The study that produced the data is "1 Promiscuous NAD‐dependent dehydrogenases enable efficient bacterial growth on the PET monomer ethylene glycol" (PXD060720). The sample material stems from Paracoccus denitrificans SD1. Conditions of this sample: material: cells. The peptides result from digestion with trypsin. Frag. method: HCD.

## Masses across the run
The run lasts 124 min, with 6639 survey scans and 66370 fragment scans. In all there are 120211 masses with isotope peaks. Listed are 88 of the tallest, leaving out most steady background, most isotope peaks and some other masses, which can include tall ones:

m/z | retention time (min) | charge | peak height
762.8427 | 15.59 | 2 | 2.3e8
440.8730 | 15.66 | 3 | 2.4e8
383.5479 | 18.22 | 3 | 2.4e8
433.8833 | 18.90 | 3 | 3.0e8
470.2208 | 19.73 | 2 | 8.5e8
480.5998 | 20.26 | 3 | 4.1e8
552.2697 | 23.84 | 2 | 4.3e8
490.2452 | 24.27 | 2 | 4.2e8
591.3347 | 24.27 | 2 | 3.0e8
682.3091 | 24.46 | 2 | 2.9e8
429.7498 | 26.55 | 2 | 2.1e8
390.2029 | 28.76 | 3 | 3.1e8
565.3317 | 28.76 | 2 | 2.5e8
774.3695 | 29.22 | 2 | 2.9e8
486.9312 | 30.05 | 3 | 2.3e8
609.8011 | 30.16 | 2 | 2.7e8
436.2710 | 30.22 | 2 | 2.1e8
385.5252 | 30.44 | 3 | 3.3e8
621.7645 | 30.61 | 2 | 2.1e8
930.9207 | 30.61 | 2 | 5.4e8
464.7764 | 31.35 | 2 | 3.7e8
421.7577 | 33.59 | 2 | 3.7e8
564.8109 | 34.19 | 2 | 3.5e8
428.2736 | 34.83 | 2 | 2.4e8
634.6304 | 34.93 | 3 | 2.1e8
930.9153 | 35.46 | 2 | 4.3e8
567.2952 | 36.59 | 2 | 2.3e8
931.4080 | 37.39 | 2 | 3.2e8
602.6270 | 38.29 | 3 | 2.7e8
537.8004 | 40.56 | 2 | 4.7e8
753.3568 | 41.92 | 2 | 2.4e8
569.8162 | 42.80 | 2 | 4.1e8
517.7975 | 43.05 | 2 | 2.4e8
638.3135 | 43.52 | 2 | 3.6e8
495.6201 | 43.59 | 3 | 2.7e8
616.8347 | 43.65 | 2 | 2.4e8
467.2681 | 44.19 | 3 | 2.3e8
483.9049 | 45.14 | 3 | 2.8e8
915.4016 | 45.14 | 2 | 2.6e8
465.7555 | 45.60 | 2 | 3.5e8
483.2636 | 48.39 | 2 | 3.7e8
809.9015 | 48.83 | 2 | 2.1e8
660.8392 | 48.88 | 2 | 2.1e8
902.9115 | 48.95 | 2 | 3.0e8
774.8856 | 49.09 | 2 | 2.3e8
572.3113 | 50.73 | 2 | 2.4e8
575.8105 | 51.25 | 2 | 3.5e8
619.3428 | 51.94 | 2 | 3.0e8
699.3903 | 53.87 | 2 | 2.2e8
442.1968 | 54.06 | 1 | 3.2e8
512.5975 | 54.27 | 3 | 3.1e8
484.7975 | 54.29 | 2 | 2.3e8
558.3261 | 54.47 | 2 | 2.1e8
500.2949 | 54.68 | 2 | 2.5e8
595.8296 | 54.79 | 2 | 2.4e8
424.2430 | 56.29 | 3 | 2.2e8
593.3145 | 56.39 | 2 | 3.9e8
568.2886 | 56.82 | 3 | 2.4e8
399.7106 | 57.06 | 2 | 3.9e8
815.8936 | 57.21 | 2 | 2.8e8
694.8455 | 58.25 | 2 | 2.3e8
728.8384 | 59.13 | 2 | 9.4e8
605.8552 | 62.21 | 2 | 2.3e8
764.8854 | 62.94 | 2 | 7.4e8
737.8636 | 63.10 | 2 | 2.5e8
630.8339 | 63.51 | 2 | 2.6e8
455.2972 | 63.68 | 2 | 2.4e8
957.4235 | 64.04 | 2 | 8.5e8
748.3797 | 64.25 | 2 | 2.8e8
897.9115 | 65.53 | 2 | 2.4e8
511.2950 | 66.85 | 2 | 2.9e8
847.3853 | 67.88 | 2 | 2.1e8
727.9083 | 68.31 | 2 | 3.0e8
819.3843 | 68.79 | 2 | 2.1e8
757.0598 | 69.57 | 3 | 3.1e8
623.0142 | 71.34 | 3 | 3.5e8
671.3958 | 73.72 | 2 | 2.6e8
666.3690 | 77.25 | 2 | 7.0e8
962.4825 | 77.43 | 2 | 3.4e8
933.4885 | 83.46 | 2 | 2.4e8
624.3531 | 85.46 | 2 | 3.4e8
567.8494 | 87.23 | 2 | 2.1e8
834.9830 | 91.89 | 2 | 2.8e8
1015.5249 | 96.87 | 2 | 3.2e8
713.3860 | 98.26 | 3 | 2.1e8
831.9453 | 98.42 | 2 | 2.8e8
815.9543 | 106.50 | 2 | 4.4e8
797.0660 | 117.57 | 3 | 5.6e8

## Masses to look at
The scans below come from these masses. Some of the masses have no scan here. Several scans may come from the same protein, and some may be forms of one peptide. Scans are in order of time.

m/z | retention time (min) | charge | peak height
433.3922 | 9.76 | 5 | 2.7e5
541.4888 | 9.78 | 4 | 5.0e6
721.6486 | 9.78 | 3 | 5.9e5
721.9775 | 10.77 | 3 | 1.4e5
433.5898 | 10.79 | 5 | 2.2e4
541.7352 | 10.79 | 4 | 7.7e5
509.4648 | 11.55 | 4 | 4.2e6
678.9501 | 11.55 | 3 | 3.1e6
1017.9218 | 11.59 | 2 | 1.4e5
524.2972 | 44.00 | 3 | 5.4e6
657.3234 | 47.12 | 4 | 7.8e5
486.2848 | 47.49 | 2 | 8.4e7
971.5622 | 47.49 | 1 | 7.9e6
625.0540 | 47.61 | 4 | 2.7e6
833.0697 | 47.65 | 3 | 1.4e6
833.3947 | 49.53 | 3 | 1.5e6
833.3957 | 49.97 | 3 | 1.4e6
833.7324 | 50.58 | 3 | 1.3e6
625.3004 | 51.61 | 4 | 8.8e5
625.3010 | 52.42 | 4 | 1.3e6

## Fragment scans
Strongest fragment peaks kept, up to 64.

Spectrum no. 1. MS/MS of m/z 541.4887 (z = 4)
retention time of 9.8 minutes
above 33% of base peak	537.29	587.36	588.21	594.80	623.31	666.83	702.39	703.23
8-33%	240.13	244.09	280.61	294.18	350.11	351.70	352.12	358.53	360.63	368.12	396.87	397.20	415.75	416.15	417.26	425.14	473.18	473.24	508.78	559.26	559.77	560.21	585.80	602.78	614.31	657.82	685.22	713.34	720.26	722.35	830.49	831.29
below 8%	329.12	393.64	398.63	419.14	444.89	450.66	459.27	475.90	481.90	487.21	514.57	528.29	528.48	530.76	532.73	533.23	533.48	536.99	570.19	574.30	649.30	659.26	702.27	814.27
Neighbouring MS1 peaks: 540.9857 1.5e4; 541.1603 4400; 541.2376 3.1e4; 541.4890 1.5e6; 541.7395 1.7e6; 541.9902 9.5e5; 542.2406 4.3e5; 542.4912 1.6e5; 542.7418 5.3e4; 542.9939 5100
What each peak is: y3 +NRK = 417.26 | y5 +GI = 587.36 | y5^2 = 294.18 | y6 +D = 702.39 | y6^2 = 351.70 | y7 +K = 830.49 | y7^2 = 415.75 | y9^2 +GE = 508.78 | y10^2 +G = 537.29 | y10^3 = 358.53 | y11^2 +D = 594.80 | y11^3 = 396.87 | y12^2 +G = 623.31 | y13^2 +S = 666.83 | y13^3 = 444.89 | b3 +DDH = 368.12 | b4 +G = 425.14 | b5 +Y = 588.21 | b6 +D = 703.23 | b6^2 = 352.12 | b7 +Q = 831.29 | b7^2 = 416.15 | y10-H2O^2 = 528.29 | y11-H2O^2 = 585.80 | y12-H2O^2 = 614.31 | y13-H2O^2 = 657.82 | y14-NH3^2 = 722.35 | b3-H2O = 350.11 | b5-H2O = 570.19 | b6-H2O = 685.22 | b8-H2O^2 = 450.66 | a5 = 560.21 | precursor-H2O^4 = 536.99 | int(DQ) = 244.09 | int(DHGY) = 473.18 | y11^3 isotope = 397.20
Match: DDHGYDQSGDGGEKDGINRK (high, 99%)
From: TonB-dependent receptor (Pden_1368, A1B1S5)

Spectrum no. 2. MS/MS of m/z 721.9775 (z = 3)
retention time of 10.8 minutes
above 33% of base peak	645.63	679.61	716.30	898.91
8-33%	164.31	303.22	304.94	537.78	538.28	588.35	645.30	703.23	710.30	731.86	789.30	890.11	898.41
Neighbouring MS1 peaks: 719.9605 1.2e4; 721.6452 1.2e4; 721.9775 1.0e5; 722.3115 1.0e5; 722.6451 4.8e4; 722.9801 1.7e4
Relative to scan 1, this peptide measures about 0.98 Da heavier. The peaks in common include scan 1's b6. Shifted by that mass, divided by the ion's charge: scan 1's y5 to 588.35, y10^2 to 537.78.
What each peak is: y2 +RK = 303.22 | y5 +GIN(+0.98) = 588.35 | y10^2 = 537.78 | y17^2 = 898.91 | y18^3 +H = 645.30 | b6 = 703.23 | precursor-NH3^3 = 716.30
Match: DDHGYDQSGDGGEKDGIN(+0.98)RK (fairly high, 90%)
From: TonB-dependent receptor (Pden_1368, A1B1S5)

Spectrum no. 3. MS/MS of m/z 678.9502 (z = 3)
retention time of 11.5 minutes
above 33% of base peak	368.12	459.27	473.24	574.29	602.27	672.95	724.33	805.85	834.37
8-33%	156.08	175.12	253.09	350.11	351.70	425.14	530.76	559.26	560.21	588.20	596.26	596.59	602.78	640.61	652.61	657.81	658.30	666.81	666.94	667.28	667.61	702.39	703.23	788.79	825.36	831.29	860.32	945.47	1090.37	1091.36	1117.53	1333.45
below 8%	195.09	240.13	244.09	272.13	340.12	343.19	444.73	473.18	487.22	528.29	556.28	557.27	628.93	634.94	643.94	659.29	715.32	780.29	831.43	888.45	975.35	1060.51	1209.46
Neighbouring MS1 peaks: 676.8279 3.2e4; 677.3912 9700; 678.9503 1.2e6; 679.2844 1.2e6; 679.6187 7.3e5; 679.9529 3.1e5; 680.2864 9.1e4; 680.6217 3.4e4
Against scan 1, the neutral mass is about 128.10 Da lighter. The peaks in common include scan 1's b3, b4, b5, b6 and b7. Moved by the same mass, divided by the ion's charge: that scan's y5 to 459.27 (y4 here), y6 to 574.29 (y5 here), y7 to 702.39 (y6 here), y7^2 to 351.70 (y6^2 here), y9^2 to 444.73 (y8^2 here).
What each peak is: y1 +R = 175.12 | y4 +GIN = 459.27 | y5 +D = 574.29 | y6 +K = 702.39 | y6^2 = 351.70 | y7 +E = 831.43 | y8 +G = 888.45 | y8^2 = 444.73 | y9 +G = 945.47 | y9^2 = 473.24 | y10 +D = 1060.51 | y10^2 = 530.76 | y11 +G = 1117.53 | y11^2 = 559.26 | y12^2 +S = 602.78 | y13^2 +Q = 666.81 | y14^2 +D = 724.33 | y15^2 +Y = 805.85 | y16^2 +G = 834.37 | y17^3 +H = 602.27 | y18^3 +D = 640.61 | b3 +DDH = 368.12 | b4 +G = 425.14 | b5 +Y = 588.20 | b6 +D = 703.23 | b7 +Q = 831.29 | b9 +SG = 975.35 | b10 +D = 1090.37 | b13 +GGE = 1333.45 | b15^2 +KD = 788.79 | y2-NH3 = 272.13 | y5-H2O = 556.28 | y5-NH3 = 557.27 | y6-NH3^2 = 343.19 | y13-H2O^2 = 657.81 | y13-NH3^2 = 658.30 | y14-H2O^2 = 715.32 | y16-H2O^2 = 825.36 | b3-H2O = 350.11 | a3 = 340.12 | a5 = 560.21 | precursor-H2O^3 = 672.95 | int(HG) = 195.09 | int(DQ) = 244.09 | int(DH) = 253.09 | int(DHGY) = 473.18
Match: DDHGYDQSGDGGEKDGINR (high, 99%)
From: TonB-dependent receptor (Pden_1368, A1B1S5)

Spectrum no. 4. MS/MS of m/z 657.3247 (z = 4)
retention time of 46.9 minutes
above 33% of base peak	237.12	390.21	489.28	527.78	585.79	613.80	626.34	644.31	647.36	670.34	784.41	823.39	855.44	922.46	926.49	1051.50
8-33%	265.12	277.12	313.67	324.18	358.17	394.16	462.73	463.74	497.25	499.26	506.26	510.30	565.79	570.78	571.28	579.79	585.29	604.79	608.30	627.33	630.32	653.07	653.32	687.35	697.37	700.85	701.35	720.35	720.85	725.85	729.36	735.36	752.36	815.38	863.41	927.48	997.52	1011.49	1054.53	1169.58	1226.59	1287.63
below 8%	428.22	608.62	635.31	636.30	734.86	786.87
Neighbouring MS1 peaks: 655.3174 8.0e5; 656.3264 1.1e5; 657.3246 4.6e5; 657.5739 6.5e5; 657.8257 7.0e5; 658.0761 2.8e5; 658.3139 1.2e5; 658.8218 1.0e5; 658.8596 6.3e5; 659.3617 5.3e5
What each peak is: y3 +SQR = 390.21 | y4 +V = 489.28 | y5 +H = 626.34 | y5^2 = 313.67 | y6 +A = 697.37 | y7 +S = 784.41 | y8 +A = 855.44 | y8^2 = 428.22 | y9 +A = 926.49 | y9^2 = 463.74 | y10 +A = 997.52 | y10^2 = 499.26 | y11 +G = 1054.53 | y11^2 = 527.78 | y12 +N(+0.98) = 1169.58 | y12^2 = 585.29 | y13 +G = 1226.59 | y13^2 = 613.80 | y14^2 +L = 670.34 | y15^2 +E = 734.86 | b6 = 510.30 | b7 +H = 647.36 | b7^2 = 324.18 | b10^2 +YGG = 462.73 | b11 +S = 1011.49 | b11^2 = 506.26 | b12^2 +F = 579.79 | b13 +E = 1287.63 | b13^2 = 644.31 | b14^2 +L = 700.85 | b15^2 +G = 729.36 | b16^2 +N(+0.98) = 786.87 | b17^2 +G = 815.38 | y13-H2O^2 = 604.79 | y15-H2O^2 = 725.85 | b11-H2O^2 = 497.25 | b12-H2O^2 = 570.78 | b12-NH3^2 = 571.28 | b13-H2O^2 = 635.31 | b15-NH3^2 = 720.85 | precursor-NH3^4 = 653.07 | int(FE) = 277.12 | y12^2 isotope = 585.79 | precursor-NH3^4 isotope = 653.32 | b14^2 isotope = 701.35
Match: KGGPGLHYGGSFELGN(+0.98)GAAASAHVSQR (high, 99%)
From: TonB-dependent receptor (Pden_1368, A1B1S5)

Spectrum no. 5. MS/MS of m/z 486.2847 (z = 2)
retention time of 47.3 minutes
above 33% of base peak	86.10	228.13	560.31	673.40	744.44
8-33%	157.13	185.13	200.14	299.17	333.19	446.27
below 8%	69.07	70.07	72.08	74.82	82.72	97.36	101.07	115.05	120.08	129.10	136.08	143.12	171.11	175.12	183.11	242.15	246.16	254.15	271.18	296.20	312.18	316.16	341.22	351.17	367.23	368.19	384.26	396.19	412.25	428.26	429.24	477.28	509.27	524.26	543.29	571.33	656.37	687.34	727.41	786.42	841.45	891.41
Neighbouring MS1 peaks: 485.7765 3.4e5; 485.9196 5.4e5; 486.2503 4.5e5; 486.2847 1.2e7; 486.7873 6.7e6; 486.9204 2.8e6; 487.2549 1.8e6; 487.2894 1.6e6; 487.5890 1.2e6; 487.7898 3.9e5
What each peak is: y1 +R = 175.12 | y2 +A = 246.16 | y3 +S = 333.19 | y4 +L = 446.27 | y5 +N = 560.31 | y6 +L = 673.40 | y7 +A = 744.44 | b2 +GG = 115.05 | b3 +I = 228.13 | b4 +A = 299.17 | b5 +L = 412.25 | y3-NH3 = 316.16 | y4-NH3 = 429.24 | y5-NH3 = 543.29 | y6-NH3 = 656.37 | y7-NH3 = 727.41 | b6-NH3 = 509.27 | a3 = 200.14 | a4 = 271.18 | a5 = 384.26 | precursor-H2O^2 = 477.28 | int(GI-CO) = 143.12 | int(IA-CO) = 157.13 | int(GI) = 171.11 | int(IA) = 185.13 | int(GIA) = 242.15 | int(LNL) = 341.22 | Imm-L/I = 86.10
Match: GGIALNLSAR (high, 99%)
From: TonB-dependent receptor (Pden_1368, A1B1S5)

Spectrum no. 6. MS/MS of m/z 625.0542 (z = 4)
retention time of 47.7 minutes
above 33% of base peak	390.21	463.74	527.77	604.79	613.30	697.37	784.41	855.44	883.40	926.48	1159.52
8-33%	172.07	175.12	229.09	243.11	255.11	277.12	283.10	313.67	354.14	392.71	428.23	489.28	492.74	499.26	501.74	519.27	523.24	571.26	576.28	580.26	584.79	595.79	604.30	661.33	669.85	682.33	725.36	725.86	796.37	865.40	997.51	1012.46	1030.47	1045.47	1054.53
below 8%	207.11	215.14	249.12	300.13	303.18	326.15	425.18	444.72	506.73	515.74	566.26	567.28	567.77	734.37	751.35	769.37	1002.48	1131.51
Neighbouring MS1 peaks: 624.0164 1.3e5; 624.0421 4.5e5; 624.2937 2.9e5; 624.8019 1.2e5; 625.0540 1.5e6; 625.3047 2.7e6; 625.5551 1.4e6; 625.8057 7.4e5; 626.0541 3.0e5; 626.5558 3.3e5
Compared with scan 4, the neutral mass is about 129.08 Da lighter. The peaks in common include scan 4's y8, y8^2, y9, y9^2, y10, y10^2, y11 and y11^2.
What each peak is: y1 +R = 175.12 | y2 +Q = 303.18 | y3 +S = 390.21 | y4 +V = 489.28 | y5^2 +H = 313.67 | y6 +A = 697.37 | y7 +S = 784.41 | y7^2 = 392.71 | y8 +A = 855.44 | y8^2 = 428.23 | y9 +A = 926.48 | y9^2 = 463.74 | y10 +A = 997.51 | y10^2 = 499.26 | y11 +G = 1054.53 | y11^2 = 527.77 | y12^2 +N = 584.79 | y13^2 +G = 613.30 | y14^2 +L = 669.85 | y15^2 +E = 734.37 | b6 = 519.27 | b7 +Y = 682.33 | b9 +GG = 796.37 | b10 +S = 883.40 | b11 +F = 1030.47 | b11^2 = 515.74 | b12 +E = 1159.52 | b12^2 = 580.26 | y12-NH3^2 = 576.28 | y13-H2O^2 = 604.30 | y13-NH3^2 = 604.79 | y14-NH3^2 = 661.33 | y15-H2O^2 = 725.36 | y15-NH3^2 = 725.86 | b10-H2O = 865.40 | b11-H2O = 1012.46 | b11-H2O^2 = 506.73 | b12-H2O^2 = 571.26 | a11 = 1002.48 | a12 = 1131.51 | int(GN) = 172.07 | int(GNG) = 229.09 | int(NGA) = 243.11 | int(FE-CO) = 249.12 | int(FE) = 277.12 | int(GNGA) = 300.13
Match: GGPGLHYGGSFELGNGAAASAHVSQR (high, 99%)
From: TonB-dependent receptor (Pden_1368, A1B1S5)

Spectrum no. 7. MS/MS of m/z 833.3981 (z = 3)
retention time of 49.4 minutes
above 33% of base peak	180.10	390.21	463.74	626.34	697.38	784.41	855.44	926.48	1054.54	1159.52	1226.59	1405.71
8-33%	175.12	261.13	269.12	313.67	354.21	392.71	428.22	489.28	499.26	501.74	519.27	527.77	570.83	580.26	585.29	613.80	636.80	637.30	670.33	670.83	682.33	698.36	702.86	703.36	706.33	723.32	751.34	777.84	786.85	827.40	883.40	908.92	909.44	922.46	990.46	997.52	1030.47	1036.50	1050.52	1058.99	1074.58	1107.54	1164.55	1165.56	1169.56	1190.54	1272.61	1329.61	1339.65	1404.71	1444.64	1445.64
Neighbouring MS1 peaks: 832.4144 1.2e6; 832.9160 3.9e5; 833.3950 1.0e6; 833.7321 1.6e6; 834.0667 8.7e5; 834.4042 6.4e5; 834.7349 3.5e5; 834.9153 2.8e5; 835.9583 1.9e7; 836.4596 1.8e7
Relative to scan 6, the neutral mass is about 0.98 Da heavier. Shared peaks include scan 6's y8, y8^2, y9, y9^2, y10, y10^2, y11 and y11^2. Shifted by that mass, divided by the ion's charge: scan 6's y12^2 to 585.29, y13^2 to 613.80, y14^2 to 670.33.
What each peak is: y1 +R = 175.12 | y3 +SQ = 390.21 | y4 +V = 489.28 | y5 +H = 626.34 | y5^2 = 313.67 | y6 +A = 697.38 | y7 +S = 784.41 | y7^2 = 392.71 | y8 +A = 855.44 | y8^2 = 428.22 | y9 +A = 926.48 | y9^2 = 463.74 | y10 +A = 997.52 | y10^2 = 499.26 | y11 +G = 1054.54 | y11^2 = 527.77 | y12 +N(+0.98) = 1169.56 | y12^2 = 585.29 | y13 +G = 1226.59 | y13^2 = 613.80 | y14^2 +L = 670.33 | y19^2 = 908.92 | y20^2 +Y = 990.46 | y21^2 +H = 1058.99 | b4 = 269.12 | b6 +LH = 519.27 | b7 +Y = 682.33 | b10 +GGS = 883.40 | b11 +F = 1030.47 | b12 +E = 1159.52 | b12^2 = 580.26 | b13 +L = 1272.61 | b13^2 = 636.80 | b14 +G = 1329.61 | b15 +N(+0.98) = 1444.64 | b16^2 +G = 751.34 | b17^2 +A = 786.85 | b17-H2O^2 = 777.84 | precursor-H2O^3 = 827.40 | b13^2 isotope = 637.30 | y14^2 isotope = 670.83 | b15 isotope = 1445.64
Match: GGPGLHYGGSFELGN(+0.98)GAAASAHVSQR (high, 99%)
From: TonB-dependent receptor (Pden_1368, A1B1S5)

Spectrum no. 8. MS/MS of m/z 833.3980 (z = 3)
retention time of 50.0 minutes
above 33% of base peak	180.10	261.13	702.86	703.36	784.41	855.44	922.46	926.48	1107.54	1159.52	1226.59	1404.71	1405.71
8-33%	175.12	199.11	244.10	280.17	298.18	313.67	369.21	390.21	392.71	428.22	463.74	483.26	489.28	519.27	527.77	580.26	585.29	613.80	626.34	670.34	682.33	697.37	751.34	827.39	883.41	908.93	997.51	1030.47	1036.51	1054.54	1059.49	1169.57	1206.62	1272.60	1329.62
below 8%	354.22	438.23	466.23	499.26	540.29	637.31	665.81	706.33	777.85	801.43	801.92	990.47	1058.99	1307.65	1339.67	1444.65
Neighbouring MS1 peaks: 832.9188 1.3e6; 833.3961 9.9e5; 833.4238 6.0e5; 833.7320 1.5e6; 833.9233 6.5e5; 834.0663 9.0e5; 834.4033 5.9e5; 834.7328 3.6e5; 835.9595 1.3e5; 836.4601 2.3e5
Same precursor as scan 7. The peaks in common include that scan's y12, y12^2, y13, y13^2, y14^2, y19^2, y20^2 and y21^2.
What each peak is: y1 +R = 175.12 | y3 +SQ = 390.21 | y4 +V = 489.28 | y5 +H = 626.34 | y5^2 = 313.67 | y6 +A = 697.37 | y7 +S = 784.41 | y7^2 = 392.71 | y8 +A = 855.44 | y8^2 = 428.22 | y9 +A = 926.48 | y9^2 = 463.74 | y10 +A = 997.51 | y10^2 = 499.26 | y11 +G = 1054.54 | y11^2 = 527.77 | y12 +N(+0.98) = 1169.57 | y12^2 = 585.29 | y13 +G = 1226.59 | y13^2 = 613.80 | y14 +L = 1339.67 | y14^2 = 670.34 | y19^2 = 908.93 | y20^2 +Y = 990.47 | y21^2 +H = 1058.99 | b6 = 519.27 | b7 +Y = 682.33 | b10 +GGS = 883.41 | b11 +F = 1030.47 | b12 +E = 1159.52 | b12^2 = 580.26 | b13 +L = 1272.60 | b14 +G = 1329.62 | b15 +N(+0.98) = 1444.65 | b16^2 +G = 751.34 | b17-H2O^2 = 777.85 | precursor-H2O^3 = 827.39 | y21^2 isotope = 1059.49
Match: GGPGLHYGGSFELGN(+0.98)GAAASAHVSQR (high, 99%)
From: TonB-dependent receptor (Pden_1368, A1B1S5)

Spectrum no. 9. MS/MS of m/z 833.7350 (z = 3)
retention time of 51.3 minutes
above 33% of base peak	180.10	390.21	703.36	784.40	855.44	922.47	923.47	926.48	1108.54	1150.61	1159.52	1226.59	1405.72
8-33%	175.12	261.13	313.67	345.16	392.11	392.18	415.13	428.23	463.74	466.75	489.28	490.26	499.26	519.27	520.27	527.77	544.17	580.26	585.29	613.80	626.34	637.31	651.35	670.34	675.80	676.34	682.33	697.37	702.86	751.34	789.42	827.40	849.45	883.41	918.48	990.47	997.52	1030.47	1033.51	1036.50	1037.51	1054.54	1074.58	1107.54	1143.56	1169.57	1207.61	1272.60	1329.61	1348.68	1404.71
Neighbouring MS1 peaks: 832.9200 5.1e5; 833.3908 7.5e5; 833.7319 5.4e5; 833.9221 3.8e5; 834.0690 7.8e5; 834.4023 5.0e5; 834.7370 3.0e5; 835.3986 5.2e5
What each peak is: y1 +R = 175.12 | y3 +SQ = 390.21 | y4 +V = 489.28 | y5 +H = 626.34 | y5^2 = 313.67 | y6 +A = 697.37 | y7 +S = 784.40 | y8 +A = 855.44 | y8^2 = 428.23 | y9 +A = 926.48 | y9^2 = 463.74 | y10 +A = 997.52 | y10^2 = 499.26 | y11 +G = 1054.54 | y11^2 = 527.77 | y12 +N(+0.98) = 1169.57 | y12^2 = 585.29 | y13 +G = 1226.59 | y13^2 = 613.80 | y14^2 +L = 670.34 | y20^2 = 990.47 | b6 = 519.27 | b7 +Y = 682.33 | b10 +GGS = 883.41 | b11 +F = 1030.47 | b12 +E = 1159.52 | b12^2 = 580.26 | b13 +L = 1272.60 | b14 +G = 1329.61 | b16^2 +N(+0.98)G = 751.34 | y11-NH3 = 1037.51 | precursor-H2O^3 = 827.40 | b6 isotope = 520.27
Match: GGPGLHYGGSFELGN(+0.98)GAAASAHVSQR at M+1 (fairly high, 90%)
From: TonB-dependent receptor (Pden_1368, A1B1S5)

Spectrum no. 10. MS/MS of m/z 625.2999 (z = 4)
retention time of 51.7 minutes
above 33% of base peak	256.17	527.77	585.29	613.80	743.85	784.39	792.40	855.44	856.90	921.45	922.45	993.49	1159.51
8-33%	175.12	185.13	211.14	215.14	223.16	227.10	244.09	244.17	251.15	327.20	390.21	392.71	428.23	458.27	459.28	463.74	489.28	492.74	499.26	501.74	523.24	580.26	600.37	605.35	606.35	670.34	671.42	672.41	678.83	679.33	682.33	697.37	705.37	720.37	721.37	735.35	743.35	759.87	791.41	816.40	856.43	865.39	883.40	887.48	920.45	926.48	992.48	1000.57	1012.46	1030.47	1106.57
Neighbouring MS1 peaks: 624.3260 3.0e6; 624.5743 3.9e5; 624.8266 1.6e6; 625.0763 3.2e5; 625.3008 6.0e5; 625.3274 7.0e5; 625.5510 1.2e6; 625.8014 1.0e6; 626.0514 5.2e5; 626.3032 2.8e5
Same neutral mass as scan 8, in a different charge state, but 2 min later. Shared peaks include scan 8's y8^2, y9, y9^2, y10^2, y11^2, y12^2, y13^2 and y14^2.
What each peak is: y1 +R = 175.12 | y3 +SQ = 390.21 | y4 +V = 489.28 | y6 +AH = 697.37 | y7^2 +S = 392.71 | y8 +A = 855.44 | y8^2 = 428.23 | y9 +A = 926.48 | y9^2 = 463.74 | y10^2 +A = 499.26 | y11^2 +G = 527.77 | y12^2 +N(+0.98) = 585.29 | y13^2 +G = 613.80 | y14^2 +L = 670.34 | b7 = 682.33 | b10 +GGS = 883.40 | b11 +F = 1030.47 | b12 +E = 1159.51 | b12^2 = 580.26 | b10-H2O = 865.39 | b11-H2O = 1012.46 | int(LH-CO) = 223.16 | int(N(+0.98)GA) = 244.09 | int(LH) = 251.15
Match: GGPGLHYGGSFELGN(+0.98)GAAASAHVSQR (high, 99%)
From: TonB-dependent receptor (Pden_1368, A1B1S5)

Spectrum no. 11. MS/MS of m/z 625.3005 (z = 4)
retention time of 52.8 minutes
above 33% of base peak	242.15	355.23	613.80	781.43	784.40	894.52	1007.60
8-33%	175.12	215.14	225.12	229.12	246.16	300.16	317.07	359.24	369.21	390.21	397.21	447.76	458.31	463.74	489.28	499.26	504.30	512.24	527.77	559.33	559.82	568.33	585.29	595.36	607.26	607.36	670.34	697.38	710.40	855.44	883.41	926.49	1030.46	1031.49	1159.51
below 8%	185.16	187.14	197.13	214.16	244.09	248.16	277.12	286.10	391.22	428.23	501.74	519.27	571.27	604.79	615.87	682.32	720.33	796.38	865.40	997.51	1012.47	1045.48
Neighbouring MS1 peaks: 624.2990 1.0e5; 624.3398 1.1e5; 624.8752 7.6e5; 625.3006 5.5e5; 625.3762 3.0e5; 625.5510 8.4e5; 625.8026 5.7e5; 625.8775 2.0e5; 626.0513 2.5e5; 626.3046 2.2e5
Same neutral mass as scan 7, in a different charge state, but 3 min later. The peaks in common include that scan's y9, y9^2, y10, y10^2, y11^2, y12^2, y13^2 and y14^2.
What each peak is: y1 +R = 175.12 | y3 +SQ = 390.21 | y4 +V = 489.28 | y6 +AH = 697.38 | y7 +S = 784.40 | y8 +A = 855.44 | y8^2 = 428.23 | y9 +A = 926.49 | y9^2 = 463.74 | y10 +A = 997.51 | y10^2 = 499.26 | y11^2 +G = 527.77 | y12^2 +N(+0.98) = 585.29 | y13^2 +G = 613.80 | y14^2 +L = 670.34 | b6 = 519.27 | b9 +YGG = 796.38 | b10 +S = 883.41 | b11 +F = 1030.46 | b12 +E = 1159.51 | y13-H2O^2 = 604.79 | b10-H2O = 865.40 | b11-H2O = 1012.47 | int(N(+0.98)GA) = 244.09 | int(ELG) = 300.16
Match: GGPGLHYGGSFELGN(+0.98)GAAASAHVSQR (high, 98%)
From: TonB-dependent receptor (Pden_1368, A1B1S5)

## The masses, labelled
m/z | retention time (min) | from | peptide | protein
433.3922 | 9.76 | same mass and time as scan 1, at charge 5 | DDHGYDQSGDGGEKDGINRK | TonB-dependent receptor (A1B1S5)
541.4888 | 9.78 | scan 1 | DDHGYDQSGDGGEKDGINRK | TonB-dependent receptor (A1B1S5)
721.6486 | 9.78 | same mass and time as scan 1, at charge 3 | DDHGYDQSGDGGEKDGINRK | TonB-dependent receptor (A1B1S5)
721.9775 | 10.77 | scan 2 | DDHGYDQSGDGGEKDGIN(+0.98)RK | TonB-dependent receptor (A1B1S5)
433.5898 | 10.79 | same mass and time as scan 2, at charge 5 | DDHGYDQSGDGGEKDGIN(+0.98)RK | TonB-dependent receptor (A1B1S5)
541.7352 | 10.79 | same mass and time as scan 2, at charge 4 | DDHGYDQSGDGGEKDGIN(+0.98)RK | TonB-dependent receptor (A1B1S5)
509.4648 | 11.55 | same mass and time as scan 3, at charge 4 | DDHGYDQSGDGGEKDGINR | TonB-dependent receptor (A1B1S5)
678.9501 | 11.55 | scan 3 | DDHGYDQSGDGGEKDGINR | TonB-dependent receptor (A1B1S5)
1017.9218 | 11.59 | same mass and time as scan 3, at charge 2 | DDHGYDQSGDGGEKDGINR | TonB-dependent receptor (A1B1S5)
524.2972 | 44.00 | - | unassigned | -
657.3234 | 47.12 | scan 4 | KGGPGLHYGGSFELGN(+0.98)GAAASAHVSQR | TonB-dependent receptor (A1B1S5)
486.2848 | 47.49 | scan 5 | GGIALNLSAR | TonB-dependent receptor (A1B1S5)
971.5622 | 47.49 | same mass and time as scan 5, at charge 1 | GGIALNLSAR | TonB-dependent receptor (A1B1S5)
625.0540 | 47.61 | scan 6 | GGPGLHYGGSFELGNGAAASAHVSQR | TonB-dependent receptor (A1B1S5)
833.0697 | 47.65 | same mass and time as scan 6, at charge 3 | GGPGLHYGGSFELGNGAAASAHVSQR | TonB-dependent receptor (A1B1S5)
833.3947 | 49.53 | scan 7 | GGPGLHYGGSFELGN(+0.98)GAAASAHVSQR | TonB-dependent receptor (A1B1S5)
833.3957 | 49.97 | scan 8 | GGPGLHYGGSFELGN(+0.98)GAAASAHVSQR | TonB-dependent receptor (A1B1S5)
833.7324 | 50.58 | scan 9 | GGPGLHYGGSFELGN(+0.98)GAAASAHVSQR at M+1 | TonB-dependent receptor (A1B1S5)
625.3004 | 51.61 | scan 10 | GGPGLHYGGSFELGN(+0.98)GAAASAHVSQR | TonB-dependent receptor (A1B1S5)
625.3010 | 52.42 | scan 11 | GGPGLHYGGSFELGN(+0.98)GAAASAHVSQR | TonB-dependent receptor (A1B1S5)

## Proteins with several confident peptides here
- Scans 1, 2, 3, 4, 5, 6, 7, 8, 9, 10 and 11: 5 peptides of TonB-dependent receptor (Pden_1368, A1B1S5). These scans cover residues 156-182 and 186-215 of its 627 residues.